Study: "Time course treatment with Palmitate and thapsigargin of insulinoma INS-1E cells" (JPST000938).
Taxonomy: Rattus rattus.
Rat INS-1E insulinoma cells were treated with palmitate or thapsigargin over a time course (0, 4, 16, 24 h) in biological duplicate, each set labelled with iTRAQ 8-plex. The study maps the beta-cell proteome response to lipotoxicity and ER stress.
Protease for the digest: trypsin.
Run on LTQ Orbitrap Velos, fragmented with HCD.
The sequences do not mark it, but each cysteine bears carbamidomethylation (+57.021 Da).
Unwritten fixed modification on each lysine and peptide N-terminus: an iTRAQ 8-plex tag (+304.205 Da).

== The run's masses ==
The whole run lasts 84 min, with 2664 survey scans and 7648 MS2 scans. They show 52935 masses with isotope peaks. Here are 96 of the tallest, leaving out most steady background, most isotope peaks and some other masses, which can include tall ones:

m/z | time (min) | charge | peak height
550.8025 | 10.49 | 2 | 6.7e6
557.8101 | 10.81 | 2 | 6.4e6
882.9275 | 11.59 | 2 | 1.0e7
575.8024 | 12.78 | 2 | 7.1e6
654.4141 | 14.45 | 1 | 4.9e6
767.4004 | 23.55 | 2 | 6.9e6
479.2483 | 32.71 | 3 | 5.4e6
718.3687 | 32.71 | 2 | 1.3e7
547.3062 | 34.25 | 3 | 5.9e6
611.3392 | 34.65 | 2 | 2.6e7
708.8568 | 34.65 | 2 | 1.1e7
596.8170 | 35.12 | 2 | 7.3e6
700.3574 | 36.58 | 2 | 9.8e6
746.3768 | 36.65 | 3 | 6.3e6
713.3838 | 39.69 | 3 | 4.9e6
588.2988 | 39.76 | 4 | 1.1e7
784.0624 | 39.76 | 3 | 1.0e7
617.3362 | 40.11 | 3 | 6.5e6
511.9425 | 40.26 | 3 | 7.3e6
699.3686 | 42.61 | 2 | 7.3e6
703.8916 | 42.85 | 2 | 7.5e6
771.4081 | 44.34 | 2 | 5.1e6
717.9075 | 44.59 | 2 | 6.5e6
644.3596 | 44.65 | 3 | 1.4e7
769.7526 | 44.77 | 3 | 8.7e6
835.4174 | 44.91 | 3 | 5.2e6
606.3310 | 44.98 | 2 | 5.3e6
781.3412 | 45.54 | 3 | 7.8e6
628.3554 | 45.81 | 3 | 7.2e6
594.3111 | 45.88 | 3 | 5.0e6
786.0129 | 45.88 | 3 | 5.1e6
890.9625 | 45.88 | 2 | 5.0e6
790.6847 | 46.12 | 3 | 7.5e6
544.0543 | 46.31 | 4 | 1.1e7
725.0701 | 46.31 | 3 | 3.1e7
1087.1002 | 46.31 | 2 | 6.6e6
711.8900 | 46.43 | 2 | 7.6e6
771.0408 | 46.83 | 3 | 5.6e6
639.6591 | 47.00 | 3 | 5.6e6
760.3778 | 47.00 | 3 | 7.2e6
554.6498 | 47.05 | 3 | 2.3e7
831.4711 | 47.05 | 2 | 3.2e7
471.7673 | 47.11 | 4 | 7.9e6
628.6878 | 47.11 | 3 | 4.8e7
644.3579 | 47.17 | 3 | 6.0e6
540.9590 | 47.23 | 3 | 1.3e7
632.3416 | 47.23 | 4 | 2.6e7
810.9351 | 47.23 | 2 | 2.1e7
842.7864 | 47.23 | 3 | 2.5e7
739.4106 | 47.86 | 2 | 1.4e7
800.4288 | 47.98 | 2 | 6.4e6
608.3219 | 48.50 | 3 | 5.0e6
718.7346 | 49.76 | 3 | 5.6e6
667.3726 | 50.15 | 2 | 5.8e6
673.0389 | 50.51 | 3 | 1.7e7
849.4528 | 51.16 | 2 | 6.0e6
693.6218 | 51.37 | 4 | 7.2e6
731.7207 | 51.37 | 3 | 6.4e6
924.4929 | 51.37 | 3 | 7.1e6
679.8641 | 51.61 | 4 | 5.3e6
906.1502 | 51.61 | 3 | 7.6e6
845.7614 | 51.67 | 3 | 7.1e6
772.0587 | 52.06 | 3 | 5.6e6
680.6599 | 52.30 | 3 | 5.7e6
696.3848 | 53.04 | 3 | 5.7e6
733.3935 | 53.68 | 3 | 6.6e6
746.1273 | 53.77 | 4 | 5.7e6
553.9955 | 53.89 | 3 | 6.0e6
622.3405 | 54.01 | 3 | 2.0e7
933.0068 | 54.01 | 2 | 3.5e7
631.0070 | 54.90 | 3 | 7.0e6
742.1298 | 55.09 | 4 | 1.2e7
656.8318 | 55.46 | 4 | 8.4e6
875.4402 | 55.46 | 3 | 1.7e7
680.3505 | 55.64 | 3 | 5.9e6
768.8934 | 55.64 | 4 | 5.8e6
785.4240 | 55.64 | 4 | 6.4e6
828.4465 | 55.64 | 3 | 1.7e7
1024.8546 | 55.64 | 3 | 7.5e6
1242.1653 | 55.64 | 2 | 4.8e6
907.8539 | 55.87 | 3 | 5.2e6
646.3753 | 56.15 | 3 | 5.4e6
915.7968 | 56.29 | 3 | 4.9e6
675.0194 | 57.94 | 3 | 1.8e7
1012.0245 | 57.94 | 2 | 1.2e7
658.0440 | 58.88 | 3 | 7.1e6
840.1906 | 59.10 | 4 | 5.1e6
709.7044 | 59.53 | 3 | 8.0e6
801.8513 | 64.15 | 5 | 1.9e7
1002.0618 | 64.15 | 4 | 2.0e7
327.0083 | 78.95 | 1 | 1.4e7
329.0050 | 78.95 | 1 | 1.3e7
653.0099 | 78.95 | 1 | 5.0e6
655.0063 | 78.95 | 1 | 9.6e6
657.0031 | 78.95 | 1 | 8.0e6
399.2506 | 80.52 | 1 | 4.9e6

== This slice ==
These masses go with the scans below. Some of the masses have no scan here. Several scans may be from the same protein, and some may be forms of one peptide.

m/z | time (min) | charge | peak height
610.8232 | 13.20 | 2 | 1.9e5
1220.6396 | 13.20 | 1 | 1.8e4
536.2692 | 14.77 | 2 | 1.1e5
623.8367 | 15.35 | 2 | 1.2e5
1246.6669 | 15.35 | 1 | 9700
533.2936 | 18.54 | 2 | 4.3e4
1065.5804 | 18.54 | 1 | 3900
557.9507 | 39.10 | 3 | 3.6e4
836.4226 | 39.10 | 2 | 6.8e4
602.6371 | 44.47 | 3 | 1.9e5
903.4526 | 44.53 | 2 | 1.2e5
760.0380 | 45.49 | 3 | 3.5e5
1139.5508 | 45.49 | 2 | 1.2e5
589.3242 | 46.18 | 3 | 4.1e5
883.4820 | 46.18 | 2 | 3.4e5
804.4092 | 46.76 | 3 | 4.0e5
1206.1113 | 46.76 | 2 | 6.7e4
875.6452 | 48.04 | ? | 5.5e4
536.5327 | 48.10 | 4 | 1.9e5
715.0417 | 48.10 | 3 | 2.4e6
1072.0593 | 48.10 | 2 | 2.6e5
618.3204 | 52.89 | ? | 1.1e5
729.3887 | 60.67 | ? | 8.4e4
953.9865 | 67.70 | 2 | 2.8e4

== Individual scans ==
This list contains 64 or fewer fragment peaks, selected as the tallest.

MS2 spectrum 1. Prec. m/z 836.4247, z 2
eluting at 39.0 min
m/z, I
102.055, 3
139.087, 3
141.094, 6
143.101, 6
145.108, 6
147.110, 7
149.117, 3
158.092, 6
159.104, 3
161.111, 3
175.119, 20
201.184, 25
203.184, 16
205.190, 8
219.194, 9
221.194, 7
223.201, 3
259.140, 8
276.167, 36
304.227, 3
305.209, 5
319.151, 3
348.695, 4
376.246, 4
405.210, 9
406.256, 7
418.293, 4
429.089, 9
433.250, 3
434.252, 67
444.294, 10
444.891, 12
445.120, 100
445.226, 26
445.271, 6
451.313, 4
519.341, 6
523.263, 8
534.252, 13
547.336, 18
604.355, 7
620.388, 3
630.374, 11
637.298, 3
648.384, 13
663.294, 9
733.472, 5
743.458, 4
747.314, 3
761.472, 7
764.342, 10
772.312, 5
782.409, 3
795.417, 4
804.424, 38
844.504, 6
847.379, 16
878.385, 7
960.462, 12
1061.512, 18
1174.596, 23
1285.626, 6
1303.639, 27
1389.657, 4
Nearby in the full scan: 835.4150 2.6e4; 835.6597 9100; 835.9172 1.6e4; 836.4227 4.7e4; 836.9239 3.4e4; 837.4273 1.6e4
Fragment assignments: y1 +R (175.119), y2 +T (276.167), y3 +E (405.210), y4 +E (534.252), y5 +E (663.294), y6 +T (764.342), b1 +E (434.252), b2 +L (547.336), b3 +T (648.384), b4 +L (761.472), y1-NH3 (158.092), y2-NH3 (259.140), y6-NH3 (747.314), y7-CH4SO (847.379), y8-CH4SO (960.462), y9-CH4SO (1061.512), y10-CH4SO (1174.596), b3-H2O (630.374), b4-H2O (743.458), b5-CH4SO (844.504), a1 (406.256), a2 (519.341), a3 (620.388), a4 (733.472), precursor-CH4SO++ (804.424), imm. E (102.055), tag ion (305.209)
Call: ELTLM(+15.99)TEEETR (confidence 99%)

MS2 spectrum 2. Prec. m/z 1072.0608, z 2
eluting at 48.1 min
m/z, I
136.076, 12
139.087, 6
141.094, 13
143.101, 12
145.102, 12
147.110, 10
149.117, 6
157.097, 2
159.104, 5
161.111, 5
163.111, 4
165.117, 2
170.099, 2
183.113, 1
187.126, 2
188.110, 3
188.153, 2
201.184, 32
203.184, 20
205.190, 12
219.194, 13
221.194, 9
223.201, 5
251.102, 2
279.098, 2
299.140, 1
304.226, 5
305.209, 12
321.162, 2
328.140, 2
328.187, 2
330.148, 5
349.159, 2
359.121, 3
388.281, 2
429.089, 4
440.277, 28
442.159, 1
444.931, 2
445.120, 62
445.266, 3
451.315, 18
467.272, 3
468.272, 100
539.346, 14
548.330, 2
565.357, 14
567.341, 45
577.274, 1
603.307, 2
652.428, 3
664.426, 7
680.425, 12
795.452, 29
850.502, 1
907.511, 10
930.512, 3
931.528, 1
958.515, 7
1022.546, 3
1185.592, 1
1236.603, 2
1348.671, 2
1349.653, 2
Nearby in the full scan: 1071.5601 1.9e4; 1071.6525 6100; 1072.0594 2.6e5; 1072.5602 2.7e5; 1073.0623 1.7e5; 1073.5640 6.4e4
Fragment assignments: y1 +K (451.315), y2 +N (565.357), y3 +V (664.426), y6 +GGE (907.511), y7 +D (1022.546), y8 +Y (1185.592), y9 +Y (1348.671), b1 +Y (468.272), b2 +V (567.341), b3 +I (680.425), b4 +D (795.452), b5 +Y (958.515), b7 +YD (1236.603), y2-NH3 (548.330), a1 (440.277), a2 (539.346), a3 (652.428), a5 (930.512), internal DY-CO (251.102), internal DY (279.098), internal VID (328.187), internal DGGE (359.121), internal DYY (442.159), imm. Y (136.076), tag ion (305.209), a5 M+1 (931.528), y9 M+1 (1349.653)
Call: YVIDYYDGGEVNK (confidence 99%)

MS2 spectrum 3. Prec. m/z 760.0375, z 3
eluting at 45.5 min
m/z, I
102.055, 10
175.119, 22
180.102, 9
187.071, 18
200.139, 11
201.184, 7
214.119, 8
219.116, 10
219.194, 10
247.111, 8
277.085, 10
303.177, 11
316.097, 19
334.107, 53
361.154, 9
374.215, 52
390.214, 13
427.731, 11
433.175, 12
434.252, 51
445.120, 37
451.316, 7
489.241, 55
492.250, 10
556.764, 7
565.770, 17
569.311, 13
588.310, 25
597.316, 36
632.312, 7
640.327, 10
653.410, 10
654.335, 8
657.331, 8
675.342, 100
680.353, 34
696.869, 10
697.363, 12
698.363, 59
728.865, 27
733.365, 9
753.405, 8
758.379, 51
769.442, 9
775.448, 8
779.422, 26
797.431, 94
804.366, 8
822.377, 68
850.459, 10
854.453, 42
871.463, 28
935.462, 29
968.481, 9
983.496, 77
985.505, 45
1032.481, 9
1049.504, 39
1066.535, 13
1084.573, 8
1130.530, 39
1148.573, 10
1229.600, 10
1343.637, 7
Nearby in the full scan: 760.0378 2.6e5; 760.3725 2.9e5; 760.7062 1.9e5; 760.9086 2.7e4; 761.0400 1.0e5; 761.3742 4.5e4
Fragment assignments: y1 +R (175.119), y2 +Q (303.177), y3 +A (374.215), y4 +D (489.241), y5 +V (588.310), y6 +S (675.342), y7 +M(+15.99) (822.377), y8 +L (935.462), y9 +N (1049.504), y10 +V (1148.573), b1 +E (434.252), b2 +Y (597.316), b3 +T (698.363), b4 +V (797.431), b5 +G (854.453), b6 +E (983.496), b7 +M(+15.99) (1130.530), b8 +V (1229.600), b9 +N (1343.637), y6-H2O (657.331), y7-CH4SO (758.379), y7-H2O (804.366), y8-CH4SO (871.463), y9-CH4SO (985.505), y9-NH3 (1032.481), y10-CH4SO (1084.573), b3-H2O (680.353), b4-H2O (779.422), b7-CH4SO (1066.535), a4 (769.442), internal GE (187.071), internal VN (214.119), internal M(+15.99)V-CO (219.116), internal M(+15.99)V (247.111), internal EM(+15.99) (277.085), internal GEM(+15.99)-H2O (316.097), internal GEM(+15.99) (334.107), internal M(+15.99)VN (361.154), internal VGEM(+15.99) (433.175), imm. E (102.055)
Call: EYTVGEM(+15.99)VNLM(+15.99)SVDAQR (confidence 99%)

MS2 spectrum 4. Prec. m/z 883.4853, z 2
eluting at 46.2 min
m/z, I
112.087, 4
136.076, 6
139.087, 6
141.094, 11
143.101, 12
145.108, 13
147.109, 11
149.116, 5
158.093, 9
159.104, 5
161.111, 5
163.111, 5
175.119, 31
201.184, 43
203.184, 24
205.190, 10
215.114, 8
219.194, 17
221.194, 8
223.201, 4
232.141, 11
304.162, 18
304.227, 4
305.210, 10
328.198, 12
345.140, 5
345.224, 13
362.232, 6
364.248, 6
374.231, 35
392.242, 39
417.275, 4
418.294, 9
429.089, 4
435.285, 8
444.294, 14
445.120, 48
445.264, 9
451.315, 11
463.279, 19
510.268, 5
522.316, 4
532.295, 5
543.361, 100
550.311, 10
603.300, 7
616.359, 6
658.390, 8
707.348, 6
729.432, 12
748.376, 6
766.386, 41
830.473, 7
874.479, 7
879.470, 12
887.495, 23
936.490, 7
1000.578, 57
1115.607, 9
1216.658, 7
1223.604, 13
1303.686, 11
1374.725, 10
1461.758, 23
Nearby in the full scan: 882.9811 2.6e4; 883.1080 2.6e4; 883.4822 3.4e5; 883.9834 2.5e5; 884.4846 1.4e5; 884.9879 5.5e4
Fragment assignments: y1 +R (175.119), y2 +G (232.141), y3 +L (345.224), y4 +V (444.294), y5 +V (543.361), y6 +D (658.390), y7 +A (729.432), y8 +T (830.473), y9 +G (887.495), y10 +L (1000.578), y11 +D (1115.607), y12 +T (1216.658), y13 +S (1303.686), y14 +A (1374.725), b1 +S (392.242), b2 +A (463.279), b3 +S (550.311), b5 +TD (766.386), b6 +L (879.470), b7 +G (936.490), b10 +TAD (1223.604), y1-NH3 (158.093), y2-NH3 (215.114), y3-NH3 (328.198), b5-H2O (748.376), a1 (364.248), a2 (435.285), a3 (522.316), precursor-H2O++ (874.479), internal GTAD (345.140), imm. R-NH3 (112.087), tag ion (305.210)
Call: SASTDLGTADVVLGR (confidence 99%)

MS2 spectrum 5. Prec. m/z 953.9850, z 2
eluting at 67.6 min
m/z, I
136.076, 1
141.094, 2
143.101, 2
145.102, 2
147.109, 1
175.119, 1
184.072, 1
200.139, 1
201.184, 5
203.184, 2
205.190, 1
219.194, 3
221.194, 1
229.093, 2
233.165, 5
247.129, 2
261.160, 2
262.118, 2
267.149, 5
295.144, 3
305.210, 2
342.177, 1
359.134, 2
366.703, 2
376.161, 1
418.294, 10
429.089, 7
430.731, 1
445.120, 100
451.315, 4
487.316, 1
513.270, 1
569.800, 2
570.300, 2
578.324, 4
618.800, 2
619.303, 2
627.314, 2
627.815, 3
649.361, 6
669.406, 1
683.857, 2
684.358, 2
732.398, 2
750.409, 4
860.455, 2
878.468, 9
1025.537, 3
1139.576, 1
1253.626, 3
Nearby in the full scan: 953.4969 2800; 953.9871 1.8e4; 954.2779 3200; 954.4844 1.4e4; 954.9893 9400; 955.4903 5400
Fragment assignments: y2 +LD (247.129), b1 +L (418.294), b2 +C (578.324), b3 +A (649.361), b4 +T (750.409), b5 +Q (878.468), b6 +F (1025.537), b7 +N (1139.576), b8 +N (1253.626), b4-H2O (732.398), b5-H2O (860.455), internal NNI (342.177), internal FNN (376.161), tag ion (305.210)
Call: LCATQFNNIFFLD (confidence 99%)

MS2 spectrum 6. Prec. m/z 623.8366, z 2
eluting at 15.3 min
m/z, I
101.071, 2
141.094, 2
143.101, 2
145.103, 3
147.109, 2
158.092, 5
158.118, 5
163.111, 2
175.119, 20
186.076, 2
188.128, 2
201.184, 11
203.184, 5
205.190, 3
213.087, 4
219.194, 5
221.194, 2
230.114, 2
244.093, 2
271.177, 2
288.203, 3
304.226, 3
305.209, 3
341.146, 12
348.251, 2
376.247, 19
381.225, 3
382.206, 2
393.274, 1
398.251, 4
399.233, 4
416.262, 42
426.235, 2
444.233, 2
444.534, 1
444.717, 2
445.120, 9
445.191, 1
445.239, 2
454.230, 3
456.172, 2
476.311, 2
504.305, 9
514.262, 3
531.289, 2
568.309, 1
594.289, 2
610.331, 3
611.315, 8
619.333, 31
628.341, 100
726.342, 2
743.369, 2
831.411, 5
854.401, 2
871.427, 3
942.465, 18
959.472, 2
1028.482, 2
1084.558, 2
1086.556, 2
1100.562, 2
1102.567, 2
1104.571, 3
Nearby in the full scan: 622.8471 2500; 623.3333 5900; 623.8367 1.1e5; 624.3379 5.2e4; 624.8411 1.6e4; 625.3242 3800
Fragment assignments: y1 +R (175.119), y2 +L (288.203), y3 +Q (416.262), y4 +D (531.289), y5 +P (628.341), y6 +D (743.369), y7 +Q (871.427), b1 +A (376.247), b2 +Q (504.305), b3 +D (619.333), b5 +PD (831.411), b6 +Q (959.472), y1-NH3 (158.092), y2-NH3 (271.177), y3-H2O (398.251), y3-NH3 (399.233), y4-NH3 (514.262), y5-H2O (610.331), y5-NH3 (611.315), y6-NH3 (726.342), y7-NH3 (854.401), a1 (348.251), a2 (476.311), internal DP (213.087), internal QD (244.093), internal QDP (341.146), internal PDQL (454.230), internal QDPD (456.172), imm. Q (101.071), tag ion (305.209)
Call: AQDPDQLR (confidence 99%)

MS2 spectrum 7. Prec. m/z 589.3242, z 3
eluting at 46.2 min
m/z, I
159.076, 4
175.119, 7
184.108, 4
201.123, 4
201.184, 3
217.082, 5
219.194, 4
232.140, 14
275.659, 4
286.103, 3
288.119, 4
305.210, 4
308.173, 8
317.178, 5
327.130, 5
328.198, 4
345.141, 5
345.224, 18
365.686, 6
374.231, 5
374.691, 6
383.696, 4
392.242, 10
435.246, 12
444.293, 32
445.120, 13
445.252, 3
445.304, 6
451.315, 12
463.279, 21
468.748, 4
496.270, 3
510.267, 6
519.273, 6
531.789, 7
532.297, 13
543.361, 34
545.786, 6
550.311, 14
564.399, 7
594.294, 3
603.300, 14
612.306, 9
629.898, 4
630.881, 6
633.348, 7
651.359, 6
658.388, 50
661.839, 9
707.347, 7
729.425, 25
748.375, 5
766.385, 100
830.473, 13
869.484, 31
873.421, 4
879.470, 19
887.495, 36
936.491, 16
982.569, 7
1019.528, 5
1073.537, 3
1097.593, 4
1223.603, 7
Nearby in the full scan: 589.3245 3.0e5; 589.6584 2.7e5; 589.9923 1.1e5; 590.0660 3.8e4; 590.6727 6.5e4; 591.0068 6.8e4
The same neutral mass as scan 4, at another charge and at about the same time. Recurring here: that scan's y2, y3, y4, y5, y6, y7, y8 and y9.
Fragment assignments: y1 +R (175.119), y2 +G (232.140), y3 +L (345.224), y4 +V (444.293), y5 +V (543.361), y6 +D (658.388), y7 +A (729.425), y8 +T (830.473), y9 +G (887.495), b1 +S (392.242), b2 +A (463.279), b3 +S (550.311), b4 +T (651.359), b5 +D (766.385), b6 +L (879.470), b7 +G (936.491), b10 +TAD (1223.603), y3-NH3 (328.198), y9-H2O (869.484), y9-H2O++ (435.246), y10-H2O (982.569), y11-H2O (1097.593), b3-H2O (532.297), b4-H2O (633.348), b5-H2O (748.375), b8-H2O (1019.528), internal AS (159.076), internal TD (217.082), internal TAD (288.119), internal GTAD (345.141), tag ion (305.210), y4 M+1 (445.304)
Call: SASTDLGTADVVLGR (confidence 99%)

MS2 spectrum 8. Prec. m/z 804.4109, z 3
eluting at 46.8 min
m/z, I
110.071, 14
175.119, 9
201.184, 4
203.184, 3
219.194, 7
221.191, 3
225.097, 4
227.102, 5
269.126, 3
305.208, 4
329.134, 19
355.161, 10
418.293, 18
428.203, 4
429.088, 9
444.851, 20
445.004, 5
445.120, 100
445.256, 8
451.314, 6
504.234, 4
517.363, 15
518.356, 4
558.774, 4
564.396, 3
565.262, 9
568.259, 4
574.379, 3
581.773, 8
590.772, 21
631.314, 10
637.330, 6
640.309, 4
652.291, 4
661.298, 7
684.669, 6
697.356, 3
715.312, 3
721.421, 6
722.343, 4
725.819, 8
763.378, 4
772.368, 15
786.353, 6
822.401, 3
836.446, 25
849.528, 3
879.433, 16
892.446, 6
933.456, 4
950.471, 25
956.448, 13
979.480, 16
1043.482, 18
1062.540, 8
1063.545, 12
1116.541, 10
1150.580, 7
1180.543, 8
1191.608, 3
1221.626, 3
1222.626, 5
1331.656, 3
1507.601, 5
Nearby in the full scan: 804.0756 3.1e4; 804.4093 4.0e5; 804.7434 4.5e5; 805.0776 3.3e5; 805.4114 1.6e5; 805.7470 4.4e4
Fragment assignments: y1 +R (175.119), y5 (637.330), y7 +NQ (879.433), y8 +A (950.471), y9 +I (1063.545), y10 +S (1150.580), y11 +A (1221.626), b1 +L (418.293), b2 +V (517.363), b3 +G (574.379), b4 +M(+15.99) (721.421), b5 +D (836.446), b7 +PE (1062.540), y8-NH3 (933.456), b10-NH3 (1331.656), internal PEQ (355.161), tag ion (305.208)
Call: LVGM(+15.99)DPEQASIANQGEYIR (confidence 99%)

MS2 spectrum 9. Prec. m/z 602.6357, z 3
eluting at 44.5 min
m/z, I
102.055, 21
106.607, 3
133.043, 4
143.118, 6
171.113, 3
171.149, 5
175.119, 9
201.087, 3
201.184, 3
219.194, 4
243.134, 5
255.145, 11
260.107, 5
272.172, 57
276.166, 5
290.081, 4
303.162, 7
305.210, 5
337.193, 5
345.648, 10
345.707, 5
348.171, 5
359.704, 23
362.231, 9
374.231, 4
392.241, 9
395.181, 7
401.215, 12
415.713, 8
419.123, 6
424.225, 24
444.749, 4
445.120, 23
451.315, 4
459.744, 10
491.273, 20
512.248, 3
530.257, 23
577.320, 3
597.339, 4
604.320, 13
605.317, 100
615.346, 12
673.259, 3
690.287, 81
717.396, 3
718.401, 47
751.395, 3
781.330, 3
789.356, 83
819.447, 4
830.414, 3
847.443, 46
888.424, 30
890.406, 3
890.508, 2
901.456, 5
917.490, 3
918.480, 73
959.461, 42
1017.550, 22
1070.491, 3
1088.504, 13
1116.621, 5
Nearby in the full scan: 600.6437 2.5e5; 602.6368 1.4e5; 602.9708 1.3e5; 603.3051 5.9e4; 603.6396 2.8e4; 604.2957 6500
Fragment assignments: y1 +R (175.119), y2 +P (272.172), y3 +E (401.215), y4 +E (530.257), y5 +C (690.287), y5++ (345.648), y6 +V (789.356), y6++ (395.181), y7 +V (888.424), y8 +A (959.461), y9 +E (1088.504), b1 +G (362.231), b2 +E (491.273), b3 +N (605.317), b4 +L (718.401), b5 +E (847.443), b6 +A (918.480), b7 +V (1017.550), b8 +V (1116.621), y2-NH3 (255.145), y4-H2O (512.248), y5-NH3 (673.259), y9-H2O (1070.491), b5-NH3 (830.414), b6-NH3 (901.456), a3 (577.320), a5 (819.447), internal AV-CO (143.118), internal AV (171.113), internal EA (201.087), internal LE (243.134), internal VC (260.107), internal CE (290.081), internal CEE (419.123), imm. E (102.055), imm. C(cam) (133.043), tag ion (305.210)
Call: GENLEAVVCEEPR (confidence 99%)

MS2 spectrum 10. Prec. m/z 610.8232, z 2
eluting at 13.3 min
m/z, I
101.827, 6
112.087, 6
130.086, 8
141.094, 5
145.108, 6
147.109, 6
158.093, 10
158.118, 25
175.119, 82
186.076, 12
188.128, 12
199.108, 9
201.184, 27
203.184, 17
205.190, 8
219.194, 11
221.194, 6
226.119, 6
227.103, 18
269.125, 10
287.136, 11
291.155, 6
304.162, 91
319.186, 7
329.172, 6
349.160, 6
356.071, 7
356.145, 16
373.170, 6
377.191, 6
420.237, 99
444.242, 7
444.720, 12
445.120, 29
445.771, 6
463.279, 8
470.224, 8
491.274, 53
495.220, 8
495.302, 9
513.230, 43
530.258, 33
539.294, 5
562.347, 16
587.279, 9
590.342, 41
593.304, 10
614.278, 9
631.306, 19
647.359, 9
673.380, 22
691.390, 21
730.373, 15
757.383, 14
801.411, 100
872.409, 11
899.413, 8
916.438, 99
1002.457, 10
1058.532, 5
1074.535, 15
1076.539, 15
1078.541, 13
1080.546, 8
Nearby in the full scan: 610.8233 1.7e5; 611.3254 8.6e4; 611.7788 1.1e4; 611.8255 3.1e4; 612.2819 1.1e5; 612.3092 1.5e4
Fragment assignments: y1 +R (175.119), y2 +E (304.162), y4 +PE (530.258), y5 +T (631.306), y6 +V (730.373), y7 +A (801.411), b1 +D (420.237), b2 +A (491.274), b3 +V (590.342), b4 +T (691.390), y1-NH3 (158.093), y2-NH3 (287.136), y4-NH3 (513.230), y5-NH3 (614.278), b4-H2O (673.380), a2 (463.279), a3 (562.347), internal TP (199.108), internal PE (227.103), internal PEE (356.145), imm. R-NH3 (112.087)
Call: DAVTPEER (confidence 99%)

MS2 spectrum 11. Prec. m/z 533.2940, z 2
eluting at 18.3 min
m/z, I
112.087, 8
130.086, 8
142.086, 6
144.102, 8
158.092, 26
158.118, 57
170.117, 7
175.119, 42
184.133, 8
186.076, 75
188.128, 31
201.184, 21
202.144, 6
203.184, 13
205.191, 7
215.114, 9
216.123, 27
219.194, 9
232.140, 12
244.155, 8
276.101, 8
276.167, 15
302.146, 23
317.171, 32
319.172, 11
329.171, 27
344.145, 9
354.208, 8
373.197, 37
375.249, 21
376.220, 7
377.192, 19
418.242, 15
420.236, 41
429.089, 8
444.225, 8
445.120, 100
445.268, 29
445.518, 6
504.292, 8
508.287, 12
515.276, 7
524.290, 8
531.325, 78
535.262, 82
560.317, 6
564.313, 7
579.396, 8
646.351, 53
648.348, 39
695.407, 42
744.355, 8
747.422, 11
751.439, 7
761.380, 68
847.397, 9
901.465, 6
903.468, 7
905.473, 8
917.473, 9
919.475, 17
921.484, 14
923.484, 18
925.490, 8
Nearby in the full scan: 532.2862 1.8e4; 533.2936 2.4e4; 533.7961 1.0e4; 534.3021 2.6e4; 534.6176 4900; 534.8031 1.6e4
Fragment assignments: y1 +R (175.119), y2 +G (232.140), y3 +S (319.172), y4 +V (418.242), y5 +I (531.325), y6 +D (646.351), b1 +D (420.236), b2 +D (535.262), b3 +I (648.348), b4 +V (747.422), y1-NH3 (158.092), y2-NH3 (215.114), y3-NH3 (302.146), precursor-H2O++ (524.290), imm. R-NH3 (112.087)
Call: DDIVSGR (confidence 99%)

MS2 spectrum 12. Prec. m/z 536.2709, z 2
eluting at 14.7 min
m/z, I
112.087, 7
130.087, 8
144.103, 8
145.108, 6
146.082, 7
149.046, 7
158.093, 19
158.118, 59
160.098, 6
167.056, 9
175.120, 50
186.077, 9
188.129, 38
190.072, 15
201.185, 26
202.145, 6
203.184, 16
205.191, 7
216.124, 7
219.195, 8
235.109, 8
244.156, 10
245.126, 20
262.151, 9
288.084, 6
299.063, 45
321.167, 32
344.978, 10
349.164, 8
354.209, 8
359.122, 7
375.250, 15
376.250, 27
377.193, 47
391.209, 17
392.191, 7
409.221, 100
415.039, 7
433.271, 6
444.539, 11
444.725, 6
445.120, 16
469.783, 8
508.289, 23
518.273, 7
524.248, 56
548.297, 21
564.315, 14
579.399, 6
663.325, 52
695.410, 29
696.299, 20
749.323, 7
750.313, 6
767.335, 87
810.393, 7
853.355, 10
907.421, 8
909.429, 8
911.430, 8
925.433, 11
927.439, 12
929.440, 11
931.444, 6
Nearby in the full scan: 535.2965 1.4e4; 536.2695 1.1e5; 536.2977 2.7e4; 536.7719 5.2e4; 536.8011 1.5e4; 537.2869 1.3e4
Fragment assignments: y1 +R (175.120), y2 +S (262.151), y3 +F (409.221), y4 +D (524.248), y6 +GD (696.299), b1 +A (376.250), b2 +G (433.271), b3 +D (548.297), b4 +D (663.325), b5 +F (810.393), y1-NH3 (158.093), y2-NH3 (245.126), y3-H2O (391.209), y3-NH3 (392.191), internal GDD (288.084), imm. R-NH3 (112.087)
Call: AGDDFSR (confidence 99%)

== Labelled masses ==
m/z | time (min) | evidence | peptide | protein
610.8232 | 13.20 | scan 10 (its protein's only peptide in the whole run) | DAVTPEER | Mmachc (rests on one peptide)
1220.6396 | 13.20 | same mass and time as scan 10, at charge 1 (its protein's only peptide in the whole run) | DAVTPEER | Mmachc (rests on one peptide)
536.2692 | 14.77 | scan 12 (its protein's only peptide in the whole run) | AGDDFSR | Bcl2 (rests on one peptide)
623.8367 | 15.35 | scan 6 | AQDPDQLR | Dpp3
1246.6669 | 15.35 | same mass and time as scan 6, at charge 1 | AQDPDQLR | Dpp3
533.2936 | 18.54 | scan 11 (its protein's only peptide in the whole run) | DDIVSGR | Epb41l3 (rests on one peptide)
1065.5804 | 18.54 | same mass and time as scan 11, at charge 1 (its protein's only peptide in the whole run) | DDIVSGR | Epb41l3 (rests on one peptide)
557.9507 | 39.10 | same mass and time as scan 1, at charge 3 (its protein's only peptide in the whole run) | ELTLM(+15.99)TEEETR | Kdm5a (rests on one peptide)
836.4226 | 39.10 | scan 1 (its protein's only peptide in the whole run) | ELTLM(+15.99)TEEETR | Kdm5a (rests on one peptide)
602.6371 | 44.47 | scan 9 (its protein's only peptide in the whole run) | GENLEAVVCEEPR | Cd99l2 (rests on one peptide)
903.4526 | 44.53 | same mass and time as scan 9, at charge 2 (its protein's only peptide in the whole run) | GENLEAVVCEEPR | Cd99l2 (rests on one peptide)
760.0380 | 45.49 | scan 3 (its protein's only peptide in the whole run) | EYTVGEM(+15.99)VNLM(+15.99)SVDAQR | Abcc3 (rests on one peptide)
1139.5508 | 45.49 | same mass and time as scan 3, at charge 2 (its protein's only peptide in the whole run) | EYTVGEM(+15.99)VNLM(+15.99)SVDAQR | Abcc3 (rests on one peptide)
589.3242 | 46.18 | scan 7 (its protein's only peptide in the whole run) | SASTDLGTADVVLGR | R3hdm2 (rests on one peptide)
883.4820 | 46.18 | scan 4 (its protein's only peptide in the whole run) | SASTDLGTADVVLGR | R3hdm2 (rests on one peptide)
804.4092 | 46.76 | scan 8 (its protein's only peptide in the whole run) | LVGM(+15.99)DPEQASIANQGEYIR | Zdhhc20 (rests on one peptide)
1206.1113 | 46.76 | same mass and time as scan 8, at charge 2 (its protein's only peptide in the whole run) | LVGM(+15.99)DPEQASIANQGEYIR | Zdhhc20 (rests on one peptide)
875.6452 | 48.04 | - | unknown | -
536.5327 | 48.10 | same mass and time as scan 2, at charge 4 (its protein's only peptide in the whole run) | YVIDYYDGGEVNK | Hccs (rests on one peptide)
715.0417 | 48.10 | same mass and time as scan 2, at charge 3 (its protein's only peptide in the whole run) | YVIDYYDGGEVNK | Hccs (rests on one peptide)
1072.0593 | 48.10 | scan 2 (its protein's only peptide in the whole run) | YVIDYYDGGEVNK | Hccs (rests on one peptide)
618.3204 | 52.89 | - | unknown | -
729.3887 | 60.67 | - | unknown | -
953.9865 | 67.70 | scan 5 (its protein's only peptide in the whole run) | LCATQFNNIFFLD | Similar to CG14980-PB, isoform CRA_a (A6K1I5) (rests on one peptide)